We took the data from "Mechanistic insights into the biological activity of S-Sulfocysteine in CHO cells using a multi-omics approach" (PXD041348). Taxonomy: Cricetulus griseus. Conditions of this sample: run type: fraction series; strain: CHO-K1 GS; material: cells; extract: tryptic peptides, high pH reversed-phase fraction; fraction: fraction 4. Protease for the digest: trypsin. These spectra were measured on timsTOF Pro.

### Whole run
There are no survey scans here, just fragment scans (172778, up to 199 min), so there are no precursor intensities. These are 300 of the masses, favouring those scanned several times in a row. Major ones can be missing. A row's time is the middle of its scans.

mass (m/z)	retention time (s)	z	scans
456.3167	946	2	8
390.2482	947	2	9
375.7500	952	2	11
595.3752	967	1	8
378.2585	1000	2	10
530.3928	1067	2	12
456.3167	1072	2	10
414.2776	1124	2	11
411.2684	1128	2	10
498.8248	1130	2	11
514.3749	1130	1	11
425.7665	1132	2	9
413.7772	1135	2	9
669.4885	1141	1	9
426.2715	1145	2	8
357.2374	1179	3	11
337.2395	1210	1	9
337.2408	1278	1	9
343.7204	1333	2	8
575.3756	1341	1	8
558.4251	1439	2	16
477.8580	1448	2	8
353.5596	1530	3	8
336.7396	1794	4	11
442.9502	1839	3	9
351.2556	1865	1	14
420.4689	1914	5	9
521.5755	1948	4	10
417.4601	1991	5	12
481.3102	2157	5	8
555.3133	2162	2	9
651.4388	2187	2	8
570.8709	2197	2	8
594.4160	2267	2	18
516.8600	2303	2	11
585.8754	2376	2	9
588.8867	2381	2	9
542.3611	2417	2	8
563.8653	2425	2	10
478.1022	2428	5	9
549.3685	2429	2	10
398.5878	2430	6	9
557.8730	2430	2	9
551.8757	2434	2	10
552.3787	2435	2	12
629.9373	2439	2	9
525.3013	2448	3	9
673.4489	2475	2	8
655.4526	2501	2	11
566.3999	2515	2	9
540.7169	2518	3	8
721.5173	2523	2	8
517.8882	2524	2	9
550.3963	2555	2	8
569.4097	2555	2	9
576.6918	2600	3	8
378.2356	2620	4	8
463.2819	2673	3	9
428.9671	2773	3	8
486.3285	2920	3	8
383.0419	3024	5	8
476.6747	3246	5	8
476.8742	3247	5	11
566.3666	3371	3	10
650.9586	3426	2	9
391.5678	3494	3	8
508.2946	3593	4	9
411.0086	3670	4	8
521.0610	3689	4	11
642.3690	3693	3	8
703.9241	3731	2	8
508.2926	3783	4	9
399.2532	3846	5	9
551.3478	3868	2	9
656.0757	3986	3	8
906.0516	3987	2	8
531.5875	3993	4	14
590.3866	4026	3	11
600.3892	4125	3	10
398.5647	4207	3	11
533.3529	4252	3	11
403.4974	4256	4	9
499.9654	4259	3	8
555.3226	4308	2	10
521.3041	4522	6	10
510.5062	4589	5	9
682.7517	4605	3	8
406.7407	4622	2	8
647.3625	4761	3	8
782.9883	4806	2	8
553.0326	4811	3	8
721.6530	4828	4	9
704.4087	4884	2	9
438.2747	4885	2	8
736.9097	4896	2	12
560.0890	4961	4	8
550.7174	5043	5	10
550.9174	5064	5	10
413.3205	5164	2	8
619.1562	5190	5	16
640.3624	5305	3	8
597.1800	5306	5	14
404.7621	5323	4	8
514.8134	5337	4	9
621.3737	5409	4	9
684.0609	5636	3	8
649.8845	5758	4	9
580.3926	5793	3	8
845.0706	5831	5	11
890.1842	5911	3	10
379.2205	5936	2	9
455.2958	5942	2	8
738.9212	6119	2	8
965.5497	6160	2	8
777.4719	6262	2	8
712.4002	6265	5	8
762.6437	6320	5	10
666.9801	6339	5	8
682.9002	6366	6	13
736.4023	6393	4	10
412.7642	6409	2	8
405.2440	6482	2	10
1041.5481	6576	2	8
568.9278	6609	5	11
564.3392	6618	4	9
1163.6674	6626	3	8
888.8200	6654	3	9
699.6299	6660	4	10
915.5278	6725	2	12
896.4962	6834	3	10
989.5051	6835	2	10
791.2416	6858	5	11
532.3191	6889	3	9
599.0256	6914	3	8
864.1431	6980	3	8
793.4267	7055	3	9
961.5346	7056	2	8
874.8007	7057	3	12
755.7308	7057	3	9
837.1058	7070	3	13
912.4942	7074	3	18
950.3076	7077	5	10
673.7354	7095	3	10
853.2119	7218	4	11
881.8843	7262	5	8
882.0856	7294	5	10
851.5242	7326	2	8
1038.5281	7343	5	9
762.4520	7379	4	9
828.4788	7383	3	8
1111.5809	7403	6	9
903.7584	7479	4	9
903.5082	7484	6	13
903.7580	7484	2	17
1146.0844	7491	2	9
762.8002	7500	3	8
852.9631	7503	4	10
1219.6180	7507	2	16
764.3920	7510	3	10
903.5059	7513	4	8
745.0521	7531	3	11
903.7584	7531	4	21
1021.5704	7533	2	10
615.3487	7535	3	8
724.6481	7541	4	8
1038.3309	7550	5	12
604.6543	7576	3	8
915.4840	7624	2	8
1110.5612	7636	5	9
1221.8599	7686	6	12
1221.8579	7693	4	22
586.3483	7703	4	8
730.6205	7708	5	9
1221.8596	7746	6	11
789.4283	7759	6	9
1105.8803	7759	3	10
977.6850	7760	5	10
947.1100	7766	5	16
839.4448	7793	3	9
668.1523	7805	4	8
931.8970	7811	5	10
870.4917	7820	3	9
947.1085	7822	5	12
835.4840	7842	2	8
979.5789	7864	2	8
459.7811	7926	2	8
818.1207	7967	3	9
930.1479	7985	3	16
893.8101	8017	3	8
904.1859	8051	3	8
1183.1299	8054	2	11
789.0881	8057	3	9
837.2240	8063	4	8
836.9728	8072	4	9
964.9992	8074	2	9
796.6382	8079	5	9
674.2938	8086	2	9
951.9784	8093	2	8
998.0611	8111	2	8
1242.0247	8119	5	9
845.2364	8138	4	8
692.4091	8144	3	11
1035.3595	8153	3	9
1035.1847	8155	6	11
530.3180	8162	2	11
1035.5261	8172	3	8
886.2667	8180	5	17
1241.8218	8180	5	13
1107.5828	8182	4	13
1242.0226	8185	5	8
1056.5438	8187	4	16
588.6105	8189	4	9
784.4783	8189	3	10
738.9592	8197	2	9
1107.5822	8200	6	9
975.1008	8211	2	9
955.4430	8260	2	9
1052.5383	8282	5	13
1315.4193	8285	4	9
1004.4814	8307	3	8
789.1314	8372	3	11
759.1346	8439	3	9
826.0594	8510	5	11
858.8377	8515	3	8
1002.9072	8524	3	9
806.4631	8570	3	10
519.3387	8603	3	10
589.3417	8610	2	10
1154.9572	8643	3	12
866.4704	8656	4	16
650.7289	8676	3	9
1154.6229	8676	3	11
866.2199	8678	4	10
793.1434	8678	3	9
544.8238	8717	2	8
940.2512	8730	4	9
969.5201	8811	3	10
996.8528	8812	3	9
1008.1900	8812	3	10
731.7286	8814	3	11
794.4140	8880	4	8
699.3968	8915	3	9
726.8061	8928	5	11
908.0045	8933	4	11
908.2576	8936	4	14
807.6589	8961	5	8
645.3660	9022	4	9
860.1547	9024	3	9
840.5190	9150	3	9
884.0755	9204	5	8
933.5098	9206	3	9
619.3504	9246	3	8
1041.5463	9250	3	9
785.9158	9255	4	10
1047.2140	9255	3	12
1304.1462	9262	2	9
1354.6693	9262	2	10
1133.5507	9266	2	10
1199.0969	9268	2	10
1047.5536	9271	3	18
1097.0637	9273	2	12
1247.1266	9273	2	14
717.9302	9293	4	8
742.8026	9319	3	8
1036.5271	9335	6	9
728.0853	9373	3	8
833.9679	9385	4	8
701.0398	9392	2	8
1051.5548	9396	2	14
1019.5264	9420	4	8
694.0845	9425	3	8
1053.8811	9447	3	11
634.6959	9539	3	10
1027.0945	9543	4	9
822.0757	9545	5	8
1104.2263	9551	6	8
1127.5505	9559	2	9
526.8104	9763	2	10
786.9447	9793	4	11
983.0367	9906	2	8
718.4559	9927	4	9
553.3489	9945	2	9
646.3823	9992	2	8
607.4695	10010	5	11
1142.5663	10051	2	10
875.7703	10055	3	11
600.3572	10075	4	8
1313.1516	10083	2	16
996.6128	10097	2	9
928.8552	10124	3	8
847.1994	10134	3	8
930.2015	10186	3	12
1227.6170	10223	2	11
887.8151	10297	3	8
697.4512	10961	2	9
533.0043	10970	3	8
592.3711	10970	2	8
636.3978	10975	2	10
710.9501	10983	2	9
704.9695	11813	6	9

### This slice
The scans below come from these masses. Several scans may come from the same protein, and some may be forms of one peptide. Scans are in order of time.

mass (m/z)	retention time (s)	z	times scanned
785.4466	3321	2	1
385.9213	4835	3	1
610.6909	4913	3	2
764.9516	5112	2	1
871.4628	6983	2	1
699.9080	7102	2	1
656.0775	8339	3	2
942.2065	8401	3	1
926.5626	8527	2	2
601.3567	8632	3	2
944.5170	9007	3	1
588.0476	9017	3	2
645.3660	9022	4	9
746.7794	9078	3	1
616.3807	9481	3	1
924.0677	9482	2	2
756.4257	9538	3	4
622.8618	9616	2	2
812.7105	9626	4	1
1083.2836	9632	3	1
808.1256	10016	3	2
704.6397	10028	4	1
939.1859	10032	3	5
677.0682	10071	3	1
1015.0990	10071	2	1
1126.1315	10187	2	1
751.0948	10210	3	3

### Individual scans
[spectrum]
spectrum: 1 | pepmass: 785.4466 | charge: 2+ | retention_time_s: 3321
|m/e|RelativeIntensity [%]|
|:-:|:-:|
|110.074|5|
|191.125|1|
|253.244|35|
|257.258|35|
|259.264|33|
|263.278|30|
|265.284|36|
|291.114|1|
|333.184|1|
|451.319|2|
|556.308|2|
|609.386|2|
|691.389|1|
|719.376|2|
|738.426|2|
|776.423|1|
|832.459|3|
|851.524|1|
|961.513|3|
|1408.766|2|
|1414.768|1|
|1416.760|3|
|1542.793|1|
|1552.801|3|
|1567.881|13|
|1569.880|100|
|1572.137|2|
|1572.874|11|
Labelled peaks:
110.074  H immonium
451.319  y1
556.308  b2
609.386  y3
691.389  a3
719.376  b3
738.426  y4
832.459  b4
851.524  y5
961.513  b5
1569.880  prec
Top hit: (tmtpro)-HNYIEGTK(tmtpro) - 0.90

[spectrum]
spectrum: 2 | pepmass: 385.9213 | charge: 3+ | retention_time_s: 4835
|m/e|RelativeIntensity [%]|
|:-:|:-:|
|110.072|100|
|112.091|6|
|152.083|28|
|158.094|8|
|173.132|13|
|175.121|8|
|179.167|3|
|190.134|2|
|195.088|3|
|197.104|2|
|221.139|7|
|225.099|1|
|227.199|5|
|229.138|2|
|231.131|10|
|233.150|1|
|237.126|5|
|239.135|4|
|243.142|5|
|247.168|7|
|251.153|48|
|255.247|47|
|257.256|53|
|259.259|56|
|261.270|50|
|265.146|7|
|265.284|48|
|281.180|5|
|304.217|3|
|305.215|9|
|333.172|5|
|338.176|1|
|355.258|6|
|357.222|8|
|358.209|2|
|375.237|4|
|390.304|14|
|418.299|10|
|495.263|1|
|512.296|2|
Labelled peaks:
110.072  H immonium
158.094  y1-NH3
175.121  y1
305.215  intact tag
357.222  y3-H2O
358.209  y3-NH3
375.237  y3
390.304  a1
418.299  b1
495.263  y4-NH3
512.296  y4
Top hit: (tmtpro)-ILLHSLR - 0.55 / (tmtpro)-ILIHSLR - 0.30
The I/L forms fit the peaks equally well.

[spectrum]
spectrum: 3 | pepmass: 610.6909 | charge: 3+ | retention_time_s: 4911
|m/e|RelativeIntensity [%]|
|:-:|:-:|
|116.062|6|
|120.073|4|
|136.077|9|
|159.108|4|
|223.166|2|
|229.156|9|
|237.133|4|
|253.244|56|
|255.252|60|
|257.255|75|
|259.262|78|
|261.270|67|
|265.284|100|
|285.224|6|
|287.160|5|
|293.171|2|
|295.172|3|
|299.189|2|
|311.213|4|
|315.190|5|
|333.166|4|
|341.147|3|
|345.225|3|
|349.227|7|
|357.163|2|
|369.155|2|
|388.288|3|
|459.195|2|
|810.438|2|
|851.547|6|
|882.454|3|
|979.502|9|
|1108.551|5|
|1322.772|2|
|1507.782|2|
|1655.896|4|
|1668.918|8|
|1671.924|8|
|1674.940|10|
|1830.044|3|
Labelled peaks:
136.077  Y immonium
345.225  y3
851.547  b2
882.454  y7
979.502  y8
1322.772  b6
1830.044  prec
Top hit: (tmtpro)-NK(tmtpro)PC(cam)ITYGLR - 0.90

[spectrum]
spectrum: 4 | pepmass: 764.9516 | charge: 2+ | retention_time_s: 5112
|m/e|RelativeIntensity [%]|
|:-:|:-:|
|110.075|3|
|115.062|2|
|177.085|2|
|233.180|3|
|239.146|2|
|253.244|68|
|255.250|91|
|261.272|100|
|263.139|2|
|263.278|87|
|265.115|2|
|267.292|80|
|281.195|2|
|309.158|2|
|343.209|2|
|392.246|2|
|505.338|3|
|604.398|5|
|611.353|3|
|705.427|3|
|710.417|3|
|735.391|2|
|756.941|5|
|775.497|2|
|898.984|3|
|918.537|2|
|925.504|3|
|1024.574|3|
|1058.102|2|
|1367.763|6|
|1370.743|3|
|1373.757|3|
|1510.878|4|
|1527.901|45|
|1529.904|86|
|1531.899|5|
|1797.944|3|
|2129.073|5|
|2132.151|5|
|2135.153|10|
Labelled peaks:
392.246  b1
505.338  b2
604.398  b3
611.353  y2
710.417  y3
925.504  y5
1024.574  y6
Top hit: (tmtpro)-SLVTNVC(cam)K(tmtpro) - 0.90

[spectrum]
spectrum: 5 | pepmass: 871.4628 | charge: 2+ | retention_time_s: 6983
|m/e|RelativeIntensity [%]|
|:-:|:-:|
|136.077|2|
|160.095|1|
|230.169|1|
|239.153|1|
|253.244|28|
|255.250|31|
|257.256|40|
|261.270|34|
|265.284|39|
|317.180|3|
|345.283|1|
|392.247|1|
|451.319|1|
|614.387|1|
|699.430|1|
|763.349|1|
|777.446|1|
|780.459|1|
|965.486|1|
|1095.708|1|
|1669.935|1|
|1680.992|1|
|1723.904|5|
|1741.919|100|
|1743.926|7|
Labelled peaks:
136.077  Y immonium
392.247  b1
451.319  y1
614.387  y2
777.446  y3
965.486  b5
1741.919  prec
Top hit: (tmtpro)-SWSWNYYK(tmtpro) - 0.90

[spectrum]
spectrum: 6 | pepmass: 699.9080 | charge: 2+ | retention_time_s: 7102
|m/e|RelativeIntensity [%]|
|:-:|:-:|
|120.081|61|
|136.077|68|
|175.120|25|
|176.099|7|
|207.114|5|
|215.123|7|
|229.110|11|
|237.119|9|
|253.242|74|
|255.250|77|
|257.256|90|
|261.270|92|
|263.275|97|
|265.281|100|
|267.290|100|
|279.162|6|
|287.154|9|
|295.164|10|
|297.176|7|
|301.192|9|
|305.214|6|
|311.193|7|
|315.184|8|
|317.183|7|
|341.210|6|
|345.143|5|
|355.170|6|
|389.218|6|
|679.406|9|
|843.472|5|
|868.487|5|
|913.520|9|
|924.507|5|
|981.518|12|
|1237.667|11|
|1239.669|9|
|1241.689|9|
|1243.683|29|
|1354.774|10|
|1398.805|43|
Labelled peaks:
120.081  F immonium
136.077  Y immonium
175.120  y1
305.214  intact tag
679.406  b4
913.520  b6
924.507  y8
981.518  y9
Top hit: (tmtpro)-IGGFYALTPR - 0.80 / something else - 0.20

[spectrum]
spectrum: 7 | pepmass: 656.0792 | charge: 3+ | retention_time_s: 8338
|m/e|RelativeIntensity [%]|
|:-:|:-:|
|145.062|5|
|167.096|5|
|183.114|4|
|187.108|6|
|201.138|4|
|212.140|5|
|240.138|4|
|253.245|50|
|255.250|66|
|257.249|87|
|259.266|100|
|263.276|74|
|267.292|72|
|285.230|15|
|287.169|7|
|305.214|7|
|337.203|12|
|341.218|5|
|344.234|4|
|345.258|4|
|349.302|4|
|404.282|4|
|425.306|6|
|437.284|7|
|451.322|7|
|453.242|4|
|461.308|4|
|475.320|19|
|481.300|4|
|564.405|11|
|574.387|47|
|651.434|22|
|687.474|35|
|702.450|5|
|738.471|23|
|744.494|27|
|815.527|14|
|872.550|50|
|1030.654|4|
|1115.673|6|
Labelled peaks:
305.214  intact tag
341.218  internal AVIG
404.282  b1
451.322  y1
475.320  b2
564.405  y2
574.387  b3
651.434  y3
687.474  b4
738.471  y4
744.494  b5
815.527  b6
872.550  b7
1115.673  b10
Top hit: (tmtpro)-VAVIGAGVSGLSSLK(tmtpro) - 0.99

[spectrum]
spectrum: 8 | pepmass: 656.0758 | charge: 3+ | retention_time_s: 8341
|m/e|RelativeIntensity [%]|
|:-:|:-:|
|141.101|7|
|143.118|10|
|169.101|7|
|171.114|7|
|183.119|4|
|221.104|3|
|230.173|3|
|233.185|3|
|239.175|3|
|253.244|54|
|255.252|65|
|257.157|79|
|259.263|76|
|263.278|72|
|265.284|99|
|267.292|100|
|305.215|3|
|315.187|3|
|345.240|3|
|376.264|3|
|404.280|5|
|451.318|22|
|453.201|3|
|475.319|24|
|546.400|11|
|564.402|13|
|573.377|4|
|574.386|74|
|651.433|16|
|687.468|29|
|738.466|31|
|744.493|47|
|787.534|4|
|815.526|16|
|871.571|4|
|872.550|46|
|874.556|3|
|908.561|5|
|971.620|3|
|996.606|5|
Same precursor as scan 7 and at about the same time. The peaks in common include that scan's b4, b5, b6, b7, y1, y2, y3 and y4.
Labelled peaks:
305.215  intact tag
404.280  b1
451.318  y1
475.319  b2
564.402  y2
574.386  b3
651.433  y3
687.468  b4
738.466  y4
744.493  b5
787.534  a6
815.526  b6
872.550  b7
908.561  y6
971.620  b8
Top hit: (tmtpro)-VAVIGAGVSGLSSLK(tmtpro) - 0.99

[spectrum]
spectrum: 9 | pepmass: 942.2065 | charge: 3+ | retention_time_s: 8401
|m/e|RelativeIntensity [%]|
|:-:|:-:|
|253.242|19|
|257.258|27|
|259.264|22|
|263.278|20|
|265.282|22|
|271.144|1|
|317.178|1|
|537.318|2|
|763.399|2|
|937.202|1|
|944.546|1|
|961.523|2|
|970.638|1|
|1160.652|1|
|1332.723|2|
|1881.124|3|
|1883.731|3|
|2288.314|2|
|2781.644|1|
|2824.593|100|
Labelled peaks:
763.399  b4
961.523  b6
970.638  y3
2288.314  y15
2824.593  prec
Top hit: (tmtpro)-MTPEVVSEQVSSYLSK(tmtpro)K(tmtpro) - 0.85 / something else - 0.15

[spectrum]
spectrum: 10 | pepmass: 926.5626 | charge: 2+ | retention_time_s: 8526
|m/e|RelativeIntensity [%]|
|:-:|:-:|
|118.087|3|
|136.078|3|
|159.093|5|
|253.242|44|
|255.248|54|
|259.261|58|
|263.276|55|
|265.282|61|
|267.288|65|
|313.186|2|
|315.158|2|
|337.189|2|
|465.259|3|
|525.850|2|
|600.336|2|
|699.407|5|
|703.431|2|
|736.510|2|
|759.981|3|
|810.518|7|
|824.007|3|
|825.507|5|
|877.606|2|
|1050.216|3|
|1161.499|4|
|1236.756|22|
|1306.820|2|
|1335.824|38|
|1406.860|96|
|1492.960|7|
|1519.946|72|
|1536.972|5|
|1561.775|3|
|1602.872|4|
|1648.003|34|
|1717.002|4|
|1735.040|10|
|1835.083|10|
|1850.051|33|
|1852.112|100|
Labelled peaks:
118.087  y1
159.093  W immonium
313.186  internal AIQ
1236.756  b5
1335.824  b6
1406.860  b7
1519.946  b8
1648.003  b9
1735.040  b10
1852.112  prec
Top hit: (tmtpro)-K(tmtpro)LAEWVAIQSV - 0.99

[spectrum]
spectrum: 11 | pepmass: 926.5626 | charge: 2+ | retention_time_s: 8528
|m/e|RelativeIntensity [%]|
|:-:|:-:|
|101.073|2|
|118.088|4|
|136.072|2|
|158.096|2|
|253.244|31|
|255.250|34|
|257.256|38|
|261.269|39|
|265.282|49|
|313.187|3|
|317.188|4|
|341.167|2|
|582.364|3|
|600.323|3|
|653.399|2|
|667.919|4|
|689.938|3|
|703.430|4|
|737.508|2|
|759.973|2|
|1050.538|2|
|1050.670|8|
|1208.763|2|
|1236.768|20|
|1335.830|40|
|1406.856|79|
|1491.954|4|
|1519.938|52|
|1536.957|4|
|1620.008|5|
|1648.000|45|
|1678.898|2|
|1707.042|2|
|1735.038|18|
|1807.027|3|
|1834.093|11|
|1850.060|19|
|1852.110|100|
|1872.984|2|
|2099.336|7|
Same precursor as scan 10 and at about the same time. The peaks in common include that scan's b5, b6, b7, b8, b9, b10 and y1.
Labelled peaks:
118.088  y1
313.187  internal AIQ
737.508  b1
1050.670  b4
1208.763  a5
1236.768  b5
1335.830  b6
1406.856  b7
1491.954  a8
1519.938  b8
1620.008  a9
1648.000  b9
1707.042  a10
1735.038  b10
1852.110  prec
Top hit: (tmtpro)-K(tmtpro)LAEWVAIQSV - 0.99

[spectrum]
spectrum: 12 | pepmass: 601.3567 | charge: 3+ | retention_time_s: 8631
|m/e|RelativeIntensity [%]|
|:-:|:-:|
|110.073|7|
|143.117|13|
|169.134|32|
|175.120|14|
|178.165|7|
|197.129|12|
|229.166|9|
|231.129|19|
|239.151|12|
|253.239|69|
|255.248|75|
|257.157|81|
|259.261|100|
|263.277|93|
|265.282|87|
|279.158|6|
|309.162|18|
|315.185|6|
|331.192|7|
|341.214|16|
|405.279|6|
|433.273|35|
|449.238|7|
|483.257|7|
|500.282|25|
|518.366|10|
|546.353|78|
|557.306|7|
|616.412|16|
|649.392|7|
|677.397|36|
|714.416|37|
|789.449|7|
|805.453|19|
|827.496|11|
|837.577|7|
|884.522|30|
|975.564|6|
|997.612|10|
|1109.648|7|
Labelled peaks:
175.120  y1
405.279  a1
433.273  b1
483.257  y4-NH3
500.282  y4
518.366  a2
546.353  b2
649.392  a3
677.397  b3
714.416  y6
805.453  b4
827.496  y7
884.522  y8
975.564  b6
997.612  y9
Top hit: (tmtpro)-QLMQLGLLTPVER - 0.99

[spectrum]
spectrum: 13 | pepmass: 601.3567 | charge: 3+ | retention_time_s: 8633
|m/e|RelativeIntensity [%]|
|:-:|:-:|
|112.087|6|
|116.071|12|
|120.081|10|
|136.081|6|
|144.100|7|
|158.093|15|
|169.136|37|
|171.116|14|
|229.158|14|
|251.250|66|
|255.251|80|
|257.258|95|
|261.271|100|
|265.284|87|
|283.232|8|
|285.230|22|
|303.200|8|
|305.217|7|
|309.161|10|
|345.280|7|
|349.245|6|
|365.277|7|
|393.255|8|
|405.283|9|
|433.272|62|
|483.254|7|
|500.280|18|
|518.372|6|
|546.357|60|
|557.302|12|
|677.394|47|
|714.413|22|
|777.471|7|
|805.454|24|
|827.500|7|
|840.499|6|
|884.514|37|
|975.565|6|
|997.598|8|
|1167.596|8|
Same precursor as scan 12 and at about the same time. Shared peaks include that scan's b3, b4, b6, y4, y6, y7, y8 and y9.
Labelled peaks:
112.087  R-NH3 immonium
158.093  y1-NH3
405.283  a1
433.272  b1
483.254  y4-NH3
500.280  y4
546.357  b2
677.394  b3
714.413  y6
805.454  b4
827.500  y7
884.514  y8
975.565  b6
997.598  y9
Top hit: (tmtpro)-QLMQLGLLTPVER - 0.99

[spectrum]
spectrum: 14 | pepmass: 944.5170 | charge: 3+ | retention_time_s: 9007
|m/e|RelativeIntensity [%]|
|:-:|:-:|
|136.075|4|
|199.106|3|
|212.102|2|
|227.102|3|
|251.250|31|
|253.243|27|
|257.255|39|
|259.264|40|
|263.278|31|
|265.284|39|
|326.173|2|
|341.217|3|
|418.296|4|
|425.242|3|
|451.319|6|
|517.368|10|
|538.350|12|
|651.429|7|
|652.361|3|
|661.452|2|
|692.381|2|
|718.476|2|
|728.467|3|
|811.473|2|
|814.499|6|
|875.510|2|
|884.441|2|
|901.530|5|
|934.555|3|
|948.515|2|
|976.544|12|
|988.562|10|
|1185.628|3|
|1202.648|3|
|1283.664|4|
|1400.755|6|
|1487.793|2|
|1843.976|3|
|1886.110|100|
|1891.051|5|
Labelled peaks:
136.075  Y immonium
326.173  internal PEV
418.296  b1
425.242  internal PEVV
451.319  y1
517.368  b2
538.350  y2
651.429  y3
728.467  b4
814.499  y4
875.510  b5
901.530  y5
976.544  b6
988.562  y6
1185.628  b8-NH3
1202.648  b8
1400.755  b10
1487.793  b11
1843.976  b14
Top hit: (tmtpro)-LVPNM(ox)TPEVVSEQVSSYLSK(tmtpro) - 0.99

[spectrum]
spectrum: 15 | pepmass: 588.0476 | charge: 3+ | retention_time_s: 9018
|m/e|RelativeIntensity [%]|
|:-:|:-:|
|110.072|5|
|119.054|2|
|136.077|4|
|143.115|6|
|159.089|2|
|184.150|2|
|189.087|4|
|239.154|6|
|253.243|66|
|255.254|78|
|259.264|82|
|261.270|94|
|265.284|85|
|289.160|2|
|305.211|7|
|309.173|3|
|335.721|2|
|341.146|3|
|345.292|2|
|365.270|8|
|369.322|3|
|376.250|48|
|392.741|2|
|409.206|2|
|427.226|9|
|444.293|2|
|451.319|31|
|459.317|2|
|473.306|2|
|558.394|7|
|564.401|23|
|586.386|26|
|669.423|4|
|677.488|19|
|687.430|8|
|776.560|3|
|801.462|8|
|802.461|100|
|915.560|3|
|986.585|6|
Labelled peaks:
305.211  intact tag
376.250  b1
451.319  y1
473.306  b2
558.394  a3
564.401  y2
586.386  b3
669.423  b4-H2O
677.488  y3
687.430  b4
776.560  y4
802.461  b5
915.560  b6
986.585  b7
Top hit: (tmtpro)-APITDIAVIIK(tmtpro) - 0.99

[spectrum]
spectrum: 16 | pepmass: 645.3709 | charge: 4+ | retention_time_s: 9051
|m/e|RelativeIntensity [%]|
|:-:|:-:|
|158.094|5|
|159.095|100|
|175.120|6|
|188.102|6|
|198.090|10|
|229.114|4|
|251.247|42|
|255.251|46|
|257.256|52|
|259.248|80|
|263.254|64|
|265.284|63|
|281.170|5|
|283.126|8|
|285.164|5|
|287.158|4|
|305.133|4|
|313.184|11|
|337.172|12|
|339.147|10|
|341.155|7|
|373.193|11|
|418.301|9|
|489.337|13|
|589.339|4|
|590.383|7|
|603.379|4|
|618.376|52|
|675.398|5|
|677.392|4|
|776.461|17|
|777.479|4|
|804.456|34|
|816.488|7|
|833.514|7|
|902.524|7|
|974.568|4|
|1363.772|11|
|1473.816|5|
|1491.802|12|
Labelled peaks:
158.094  y1-NH3
175.120  y1
418.301  b1
489.337  b2
589.339  y7 2+
590.383  a3
618.376  b3
776.461  a4
804.456  b4
816.488  y4-NH3
833.514  y4
974.568  b6
1363.772  y9
1473.816  y10-H2O
Top hit: (tmtpro)-LAEWVAIQSVSAWPEK(tmtpro)R - 0.99

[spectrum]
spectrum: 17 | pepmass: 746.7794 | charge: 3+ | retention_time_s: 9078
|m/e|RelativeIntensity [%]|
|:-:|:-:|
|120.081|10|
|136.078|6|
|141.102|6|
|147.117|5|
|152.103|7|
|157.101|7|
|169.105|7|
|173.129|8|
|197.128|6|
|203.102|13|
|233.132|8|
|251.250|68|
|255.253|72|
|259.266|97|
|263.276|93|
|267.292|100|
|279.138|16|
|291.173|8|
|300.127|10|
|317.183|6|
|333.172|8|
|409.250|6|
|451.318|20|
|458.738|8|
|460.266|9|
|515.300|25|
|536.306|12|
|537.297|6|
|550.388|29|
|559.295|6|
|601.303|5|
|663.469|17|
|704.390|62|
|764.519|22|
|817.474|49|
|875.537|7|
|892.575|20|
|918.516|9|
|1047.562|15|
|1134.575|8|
Labelled peaks:
451.318  y1
536.306  b3
550.388  y2
663.469  y3
704.390  b5
764.519  y4
817.474  b6
875.537  y5-NH3
892.575  y5
918.516  b7
1047.562  b8
Top hit: (tmtpro)-SSGPALTESLVQTLVK(tmtpro) - 0.99

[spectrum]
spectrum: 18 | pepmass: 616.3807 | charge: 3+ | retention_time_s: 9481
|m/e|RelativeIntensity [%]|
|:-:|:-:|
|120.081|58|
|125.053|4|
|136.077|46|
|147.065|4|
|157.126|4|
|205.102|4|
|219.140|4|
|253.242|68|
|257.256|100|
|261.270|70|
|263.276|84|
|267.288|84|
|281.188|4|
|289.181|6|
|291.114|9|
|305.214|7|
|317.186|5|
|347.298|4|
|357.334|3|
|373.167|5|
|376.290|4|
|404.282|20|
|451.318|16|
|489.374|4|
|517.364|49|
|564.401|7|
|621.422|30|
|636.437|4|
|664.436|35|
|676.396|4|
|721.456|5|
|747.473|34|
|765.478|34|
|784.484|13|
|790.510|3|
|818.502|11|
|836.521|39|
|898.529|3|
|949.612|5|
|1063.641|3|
Labelled peaks:
120.081  F immonium
136.077  Y immonium
305.214  intact tag
376.290  a1
404.282  b1
451.318  y1
489.374  a2
517.364  b2
564.401  y2
621.422  y3
636.437  a3
664.436  b3
747.473  b4-H2O
765.478  b4
784.484  y4
818.502  b5-H2O
836.521  b5
898.529  y5
1063.641  b7
Top hit: (tmtpro)-VLFTALNYGLK(tmtpro) - 0.99

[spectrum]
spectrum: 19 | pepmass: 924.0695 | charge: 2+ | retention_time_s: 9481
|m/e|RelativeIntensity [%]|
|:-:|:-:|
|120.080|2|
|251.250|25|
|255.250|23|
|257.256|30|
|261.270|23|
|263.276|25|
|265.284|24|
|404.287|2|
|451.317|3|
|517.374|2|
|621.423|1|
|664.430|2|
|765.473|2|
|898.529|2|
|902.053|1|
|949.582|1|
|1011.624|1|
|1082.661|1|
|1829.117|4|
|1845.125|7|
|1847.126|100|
The same neutral mass as scan 18, in a different charge state and at about the same time. The peaks in common include that scan's b1, b2, b3, b4, y1, y3 and y5.
Labelled peaks:
120.080  F immonium
404.287  b1
451.317  y1
517.374  b2
621.423  y3
664.430  b3
765.473  b4
898.529  y5
1011.624  y6
1082.661  y7
1847.126  prec
Top hit: (tmtpro)-VLFTALNYGLK(tmtpro) - 0.90

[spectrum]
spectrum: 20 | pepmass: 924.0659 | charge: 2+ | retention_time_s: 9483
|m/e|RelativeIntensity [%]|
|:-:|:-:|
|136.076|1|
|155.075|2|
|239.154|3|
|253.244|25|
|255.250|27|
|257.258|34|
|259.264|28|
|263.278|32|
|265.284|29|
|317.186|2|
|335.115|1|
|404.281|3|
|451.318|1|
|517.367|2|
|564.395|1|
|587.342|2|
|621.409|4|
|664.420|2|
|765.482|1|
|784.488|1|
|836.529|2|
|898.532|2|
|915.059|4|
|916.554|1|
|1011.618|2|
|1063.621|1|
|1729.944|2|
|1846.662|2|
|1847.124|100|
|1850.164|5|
The same neutral mass as scan 18, in a different charge state and at about the same time. The peaks in common include scan 18's b1, b2, b4, b5, y1, y2, y4 and y5.
Labelled peaks:
136.076  Y immonium
404.281  b1
451.318  y1
517.367  b2
564.395  y2
765.482  b4
784.488  y4
836.529  b5
898.532  y5
915.059  prec-H2O 2+
1011.618  y6
1847.124  prec
Top hit: (tmtpro)-VLFTALNYGLK(tmtpro) - 0.90

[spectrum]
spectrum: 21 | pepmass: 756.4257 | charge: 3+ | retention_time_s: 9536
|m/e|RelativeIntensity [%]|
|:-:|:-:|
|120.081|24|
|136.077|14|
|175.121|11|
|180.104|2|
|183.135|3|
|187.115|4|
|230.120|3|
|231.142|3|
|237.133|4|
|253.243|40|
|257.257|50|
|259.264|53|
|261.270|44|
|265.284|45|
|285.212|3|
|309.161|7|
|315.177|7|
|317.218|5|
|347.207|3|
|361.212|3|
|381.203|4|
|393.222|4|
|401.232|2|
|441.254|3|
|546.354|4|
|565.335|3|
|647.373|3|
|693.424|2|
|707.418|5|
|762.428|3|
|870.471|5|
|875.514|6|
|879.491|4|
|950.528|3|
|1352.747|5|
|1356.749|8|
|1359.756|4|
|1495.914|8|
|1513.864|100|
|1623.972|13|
Labelled peaks:
136.077  Y immonium
565.335  b2
707.418  b4
870.471  b5
875.514  y5-H2O
Top hit: (tmtpro)-M(ox)LAAYLYEVSQLK(tmtpro)N - 0.60 / something else - 0.40

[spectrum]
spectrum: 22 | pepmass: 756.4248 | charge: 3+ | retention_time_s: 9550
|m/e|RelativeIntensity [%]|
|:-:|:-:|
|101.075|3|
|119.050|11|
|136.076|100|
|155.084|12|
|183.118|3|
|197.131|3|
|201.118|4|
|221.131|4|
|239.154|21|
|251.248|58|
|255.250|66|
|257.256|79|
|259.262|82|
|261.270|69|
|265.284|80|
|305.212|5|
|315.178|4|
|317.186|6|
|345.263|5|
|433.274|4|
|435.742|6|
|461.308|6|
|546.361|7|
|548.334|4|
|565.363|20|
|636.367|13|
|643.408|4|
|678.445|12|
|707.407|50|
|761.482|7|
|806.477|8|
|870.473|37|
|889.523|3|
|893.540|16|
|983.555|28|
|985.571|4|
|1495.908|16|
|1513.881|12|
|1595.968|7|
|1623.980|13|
Labelled peaks:
136.076  Y immonium
305.212  intact tag
548.334  y2-NH3
565.363  y2
636.367  b3
643.408  b4-CH4SO
678.445  y3
707.407  b4
761.482  internal SQLK(tmtpro)
806.477  b5-CH4SO
870.473  b5
893.540  y5
983.555  b6
Top hit: (tmtpro)-M(ox)LAAYLYEVSQLK(tmtpro)N - 0.99

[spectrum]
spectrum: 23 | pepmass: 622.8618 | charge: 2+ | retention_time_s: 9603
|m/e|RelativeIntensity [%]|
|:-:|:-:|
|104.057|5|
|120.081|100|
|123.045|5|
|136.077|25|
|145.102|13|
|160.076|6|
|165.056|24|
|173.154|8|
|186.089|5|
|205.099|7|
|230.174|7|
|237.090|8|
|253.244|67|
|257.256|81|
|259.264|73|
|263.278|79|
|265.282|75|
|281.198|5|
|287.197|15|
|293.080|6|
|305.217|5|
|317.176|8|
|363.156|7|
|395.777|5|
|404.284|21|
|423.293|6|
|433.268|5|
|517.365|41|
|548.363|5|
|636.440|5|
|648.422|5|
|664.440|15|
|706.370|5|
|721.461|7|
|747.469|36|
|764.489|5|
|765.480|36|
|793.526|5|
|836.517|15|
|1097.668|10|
Compared with scan 20, this peptide measures about 602.41 Da lighter. Recurring here: that scan's b1, b2, b4 and b5.
Labelled peaks:
120.081  F immonium
136.077  Y immonium
404.284  b1
517.365  b2
636.440  a3
747.469  b4-H2O
765.480  b4
836.517  b5
Top hit: (tmtpro)-VLFTALNY - 0.98

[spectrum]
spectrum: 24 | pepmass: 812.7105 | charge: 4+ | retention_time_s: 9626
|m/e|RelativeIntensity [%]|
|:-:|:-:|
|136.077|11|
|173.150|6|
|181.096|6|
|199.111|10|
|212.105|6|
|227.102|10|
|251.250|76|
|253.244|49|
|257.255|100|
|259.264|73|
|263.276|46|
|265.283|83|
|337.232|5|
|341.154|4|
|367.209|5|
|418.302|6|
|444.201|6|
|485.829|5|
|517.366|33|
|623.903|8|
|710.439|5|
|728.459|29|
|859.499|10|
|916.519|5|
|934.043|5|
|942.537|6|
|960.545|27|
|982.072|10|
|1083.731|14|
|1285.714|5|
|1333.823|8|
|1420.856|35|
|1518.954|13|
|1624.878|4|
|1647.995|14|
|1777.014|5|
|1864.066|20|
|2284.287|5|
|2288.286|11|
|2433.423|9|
Relative to scan 14, the neutral mass is about 416.28 Da heavier. Shared peaks include scan 14's b1, b2 and b4.
Labelled peaks:
136.077  Y immonium
418.302  b1
485.829  y3 2+
517.366  b2
623.903  y5 2+
710.439  b4-H2O
728.459  b4
859.499  b5
942.537  b6-H2O
960.545  b6
982.072  y12 2+
1083.731  y4
1285.714  b9
1333.823  y6
1420.856  y7
1647.995  y9
1777.014  y10
1864.066  y11
2288.286  y15
Top hit: (tmtpro)-LVPNMTPEVVSEQVSSYLSK(tmtpro)K(tmtpro) - 0.99

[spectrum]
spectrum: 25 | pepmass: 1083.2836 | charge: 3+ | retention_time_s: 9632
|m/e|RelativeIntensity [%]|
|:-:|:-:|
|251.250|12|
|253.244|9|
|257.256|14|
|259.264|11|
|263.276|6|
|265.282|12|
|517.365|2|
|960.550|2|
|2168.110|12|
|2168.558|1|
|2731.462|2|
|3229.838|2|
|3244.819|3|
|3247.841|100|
Labelled peaks:
517.365  b2
960.550  b6
2731.462  y19
3247.841  prec
Top hit: (tmtpro)-LVPNMTPEVVSEQVSSYLSK(tmtpro)K(tmtpro) - 0.60 / something else - 0.40

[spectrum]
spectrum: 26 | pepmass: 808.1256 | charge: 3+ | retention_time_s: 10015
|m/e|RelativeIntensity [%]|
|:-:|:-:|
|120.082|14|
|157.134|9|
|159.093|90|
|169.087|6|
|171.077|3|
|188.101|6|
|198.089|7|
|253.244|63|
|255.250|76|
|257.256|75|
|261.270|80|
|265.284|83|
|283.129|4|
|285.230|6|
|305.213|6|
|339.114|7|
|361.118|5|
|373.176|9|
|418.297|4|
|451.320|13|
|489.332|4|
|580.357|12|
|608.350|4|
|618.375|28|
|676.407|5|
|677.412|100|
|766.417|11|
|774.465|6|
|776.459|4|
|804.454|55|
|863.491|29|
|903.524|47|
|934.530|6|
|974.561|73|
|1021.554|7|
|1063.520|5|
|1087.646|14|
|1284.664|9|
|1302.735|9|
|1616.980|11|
Against scan 16, this peptide measures about 156.10 Da lighter. The peaks in common include scan 16's b1, b2, b3, b4 and b6. Shifted by that mass: scan 16's y4 to 677.412 (y3 here).
Labelled peaks:
159.093  W immonium
305.213  intact tag
418.297  b1
451.320  y1
489.332  b2
580.357  y2
618.375  b3
677.412  y3
776.459  a4
804.454  b4
863.491  y4
903.524  b5
934.530  y5
974.561  b6
1021.554  y6
1087.646  b7
1302.735  b9
Top hit: (tmtpro)-LAEWVAIQSVSAWPEK(tmtpro) - 0.99

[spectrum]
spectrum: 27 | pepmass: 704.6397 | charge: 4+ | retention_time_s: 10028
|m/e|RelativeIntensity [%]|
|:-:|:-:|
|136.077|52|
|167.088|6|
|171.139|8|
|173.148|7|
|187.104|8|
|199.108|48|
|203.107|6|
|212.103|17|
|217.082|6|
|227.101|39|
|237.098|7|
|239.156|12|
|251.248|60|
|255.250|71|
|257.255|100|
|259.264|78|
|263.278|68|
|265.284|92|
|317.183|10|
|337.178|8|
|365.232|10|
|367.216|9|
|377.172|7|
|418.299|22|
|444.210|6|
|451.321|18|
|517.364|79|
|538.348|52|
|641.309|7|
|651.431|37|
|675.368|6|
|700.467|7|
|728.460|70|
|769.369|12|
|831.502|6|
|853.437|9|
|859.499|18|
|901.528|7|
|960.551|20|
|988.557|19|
Relative to scan 14, this peptide measures about 16.00 Da lighter. The peaks in common include scan 14's b1, b2, b4, y1, y2, y3, y5 and y6. Moved by the same mass: scan 14's b5 to 859.499, b6 to 960.551.
Labelled peaks:
136.077  Y immonium
418.299  b1
444.210  internal VSEQ
451.321  y1
517.364  b2
538.348  y2
641.309  internal PEVVSE
651.431  y3
700.467  a4
728.460  b4
831.502  a5
859.499  b5
901.528  y5
960.551  b6
988.557  y6
Top hit: (tmtpro)-LVPNMTPEVVSEQVSSYLSK(tmtpro) - 0.99

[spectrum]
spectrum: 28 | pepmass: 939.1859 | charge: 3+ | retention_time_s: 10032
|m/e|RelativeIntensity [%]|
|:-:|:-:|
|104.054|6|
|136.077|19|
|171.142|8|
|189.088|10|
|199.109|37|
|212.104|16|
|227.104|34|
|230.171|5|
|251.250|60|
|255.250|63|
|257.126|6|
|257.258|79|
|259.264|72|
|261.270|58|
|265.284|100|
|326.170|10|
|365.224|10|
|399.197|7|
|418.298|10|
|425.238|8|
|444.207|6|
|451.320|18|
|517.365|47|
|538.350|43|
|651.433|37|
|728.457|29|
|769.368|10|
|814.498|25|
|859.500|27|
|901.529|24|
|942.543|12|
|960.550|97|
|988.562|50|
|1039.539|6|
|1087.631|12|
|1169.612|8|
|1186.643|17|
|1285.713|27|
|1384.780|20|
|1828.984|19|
The same neutral mass as scan 27, at another charge and at about the same time. The peaks in common include scan 27's b4, b5, b6, y1, y2, y3, y5 and y6.
Labelled peaks:
104.054  M immonium
136.077  Y immonium
199.109  internal TP
212.104  internal PN
227.104  internal PE
326.170  internal PEV
418.298  b1
425.238  internal PEVV
444.207  internal VSEQ
451.320  y1
517.365  b2
538.350  y2
651.433  y3
728.457  b4
814.498  y4
859.500  b5
901.529  y5
942.543  b6-H2O
960.550  b6
988.562  y6
1087.631  y7
1169.612  b8-NH3
1186.643  b8
1285.713  b9
1384.780  b10
Top hit: (tmtpro)-LVPNMTPEVVSEQVSSYLSK(tmtpro) - 0.99

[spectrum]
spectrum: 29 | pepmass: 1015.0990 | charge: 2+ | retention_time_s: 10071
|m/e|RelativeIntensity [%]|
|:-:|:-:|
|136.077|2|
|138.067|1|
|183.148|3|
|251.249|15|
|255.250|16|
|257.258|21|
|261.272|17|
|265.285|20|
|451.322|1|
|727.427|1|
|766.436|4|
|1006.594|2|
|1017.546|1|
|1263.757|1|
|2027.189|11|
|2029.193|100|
Labelled peaks:
451.322  y1
727.427  y3
766.436  b4
1006.594  prec-NH3 2+
1263.757  y8
2029.193  prec
Top hit: (tmtpro)-SNFLPLLNVEFK(tmtpro) - 0.90

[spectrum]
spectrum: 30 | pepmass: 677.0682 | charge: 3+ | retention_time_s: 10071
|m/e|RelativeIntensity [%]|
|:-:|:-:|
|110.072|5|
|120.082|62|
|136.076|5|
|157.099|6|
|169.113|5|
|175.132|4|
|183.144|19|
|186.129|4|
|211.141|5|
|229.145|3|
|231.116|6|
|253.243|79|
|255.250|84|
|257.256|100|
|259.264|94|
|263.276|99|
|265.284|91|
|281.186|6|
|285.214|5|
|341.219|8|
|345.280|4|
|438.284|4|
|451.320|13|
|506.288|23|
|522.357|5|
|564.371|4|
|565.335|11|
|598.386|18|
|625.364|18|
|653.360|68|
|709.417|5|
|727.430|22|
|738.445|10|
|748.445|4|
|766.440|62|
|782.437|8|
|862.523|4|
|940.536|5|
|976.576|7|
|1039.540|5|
The same neutral mass as scan 29, in a different charge state and at about the same time. Recurring here: that scan's b4, y1 and y3.
Labelled peaks:
120.082  F immonium
341.219  internal LLN
451.320  y1
506.288  b2
598.386  y2
625.364  a3
653.360  b3
709.417  y3-H2O
727.430  y3
738.445  a4
766.440  b4
940.536  y5
976.576  b6
Top hit: (tmtpro)-SNFLPLLNVEFK(tmtpro) - 0.99

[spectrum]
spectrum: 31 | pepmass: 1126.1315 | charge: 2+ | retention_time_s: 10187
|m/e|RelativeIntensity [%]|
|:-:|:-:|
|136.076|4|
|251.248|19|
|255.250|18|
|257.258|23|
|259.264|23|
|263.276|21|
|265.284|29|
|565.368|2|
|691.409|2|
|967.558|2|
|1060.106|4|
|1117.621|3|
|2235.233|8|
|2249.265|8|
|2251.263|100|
Against scan 22, the neutral mass is about 16.00 Da lighter. Recurring here: that scan's y2. Shifted by that mass: that scan's b4 to 691.409, b6 to 967.558.
Labelled peaks:
136.076  Y immonium
565.368  y2
691.409  b4
967.558  b6
1060.106  b13 2+
1117.621  prec-NH3 2+
2251.263  prec
Top hit: (tmtpro)-MLAAYLYEVSQLK(tmtpro)N - 0.90

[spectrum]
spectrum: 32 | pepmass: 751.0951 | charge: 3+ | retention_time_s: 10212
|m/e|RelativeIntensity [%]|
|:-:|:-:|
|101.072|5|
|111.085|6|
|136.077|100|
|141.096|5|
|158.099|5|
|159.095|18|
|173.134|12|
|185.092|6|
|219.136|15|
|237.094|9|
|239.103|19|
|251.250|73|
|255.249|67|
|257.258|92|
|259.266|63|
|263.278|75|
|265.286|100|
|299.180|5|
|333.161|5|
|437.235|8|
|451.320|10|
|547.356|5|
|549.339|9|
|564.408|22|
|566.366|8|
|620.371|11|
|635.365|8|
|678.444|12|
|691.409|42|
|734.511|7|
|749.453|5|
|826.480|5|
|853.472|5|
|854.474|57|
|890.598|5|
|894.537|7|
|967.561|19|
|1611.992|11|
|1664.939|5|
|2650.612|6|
Against scan 22, the neutral mass is about 15.99 Da lighter. The peaks in common include scan 22's y3. Moved by the same mass: scan 22's b3 to 620.371, b4 to 691.409, b5 to 854.474, b6 to 967.561.
Labelled peaks:
101.072  Q immonium
136.077  Y immonium
549.339  b2
620.371  b3
678.444  y3
691.409  b4
826.480  a5
854.474  b5
967.561  b6
Top hit: (tmtpro)-MLAAYLYEVSQLK(tmtpro)N - 0.90

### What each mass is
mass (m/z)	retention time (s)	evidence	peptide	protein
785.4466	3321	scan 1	(tmtpro)-HNYIEGTK(tmtpro)	Cndp2
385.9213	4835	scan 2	(tmtpro)-ILLHSLR (I or L uncertain)	Dennd4c
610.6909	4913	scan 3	(tmtpro)-NK(tmtpro)PC(cam)ITYGLR	Cndp2
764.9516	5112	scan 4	(tmtpro)-SLVTNVC(cam)K(tmtpro)	Fmo4
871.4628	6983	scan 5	(tmtpro)-SWSWNYYK(tmtpro)	Smpd1
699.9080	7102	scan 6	(tmtpro)-IGGFYALTPR (uncertain)	Smpd1, if the peptide is right
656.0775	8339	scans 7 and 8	(tmtpro)-VAVIGAGVSGLSSLK(tmtpro)	Fmo4
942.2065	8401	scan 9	(tmtpro)-MTPEVVSEQVSSYLSK(tmtpro)K(tmtpro)	Cndp2
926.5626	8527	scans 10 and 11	(tmtpro)-K(tmtpro)LAEWVAIQSV	Cndp2
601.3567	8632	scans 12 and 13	(tmtpro)-QLMQLGLLTPVER	Dennd4c
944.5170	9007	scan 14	(tmtpro)-LVPNM(ox)TPEVVSEQVSSYLSK(tmtpro)	Cndp2
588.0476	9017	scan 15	(tmtpro)-APITDIAVIIK(tmtpro)	Dennd4c
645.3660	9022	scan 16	(tmtpro)-LAEWVAIQSVSAWPEK(tmtpro)R	Cndp2
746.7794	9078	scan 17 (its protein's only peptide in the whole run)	(tmtpro)-SSGPALTESLVQTLVK(tmtpro)	Cdk12 (rests on one peptide)
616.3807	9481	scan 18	(tmtpro)-VLFTALNYGLK(tmtpro)	Smpd1
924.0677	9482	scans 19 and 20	(tmtpro)-VLFTALNYGLK(tmtpro)	Smpd1
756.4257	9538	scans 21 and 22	(tmtpro)-M(ox)LAAYLYEVSQLK(tmtpro)N	Cndp2
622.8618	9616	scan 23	(tmtpro)-VLFTALNY	Smpd1
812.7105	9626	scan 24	(tmtpro)-LVPNMTPEVVSEQVSSYLSK(tmtpro)K(tmtpro)	Cndp2
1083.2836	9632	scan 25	(tmtpro)-LVPNMTPEVVSEQVSSYLSK(tmtpro)K(tmtpro) (uncertain)	Cndp2, if the peptide is right
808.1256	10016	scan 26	(tmtpro)-LAEWVAIQSVSAWPEK(tmtpro)	Cndp2
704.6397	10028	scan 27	(tmtpro)-LVPNMTPEVVSEQVSSYLSK(tmtpro)	Cndp2
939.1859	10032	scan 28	(tmtpro)-LVPNMTPEVVSEQVSSYLSK(tmtpro)	Cndp2
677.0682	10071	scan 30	(tmtpro)-SNFLPLLNVEFK(tmtpro)	Dennd4c
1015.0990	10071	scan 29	(tmtpro)-SNFLPLLNVEFK(tmtpro)	Dennd4c
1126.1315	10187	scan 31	(tmtpro)-MLAAYLYEVSQLK(tmtpro)N	Cndp2
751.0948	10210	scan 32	(tmtpro)-MLAAYLYEVSQLK(tmtpro)N	Cndp2

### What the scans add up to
- Scans 1, 3, 9, 10, 11, 14, 16, 22, 24, 26, 27, 28, 31 and 32: 9 peptides of Cytosolic non-specific dipeptidase (Cndp2, G3I692). These scans cover residues 21-38, 202-211, 344-364 and 454-475 of its 475 residues. Scans 21 and 25 may belong here too.
- Scans 2, 12, 13, 15, 29 and 30: 4 peptides of DENN domain-containing protein 4C isoform X3 (Dennd4c, A0A9J7FFS4). These scans cover residues 41-51, 287-299, 417-423 and 1578-1589 of its 1960 residues.
- Scans 4, 7 and 8: 2 peptides of Flavin-containing monooxygenase (Fmo4, A0A3L7HJM0). These scans cover residues 5-19 and 57-64 of its 557 residues.
- Scans 5, 18, 19, 20 and 23: 3 peptides of Sphingomyelin phosphodiesterase (Smpd1, A0A061IEQ5). These scans cover residues 92-102 and 432-439 of its 627 residues. Scan 6 may belong here too.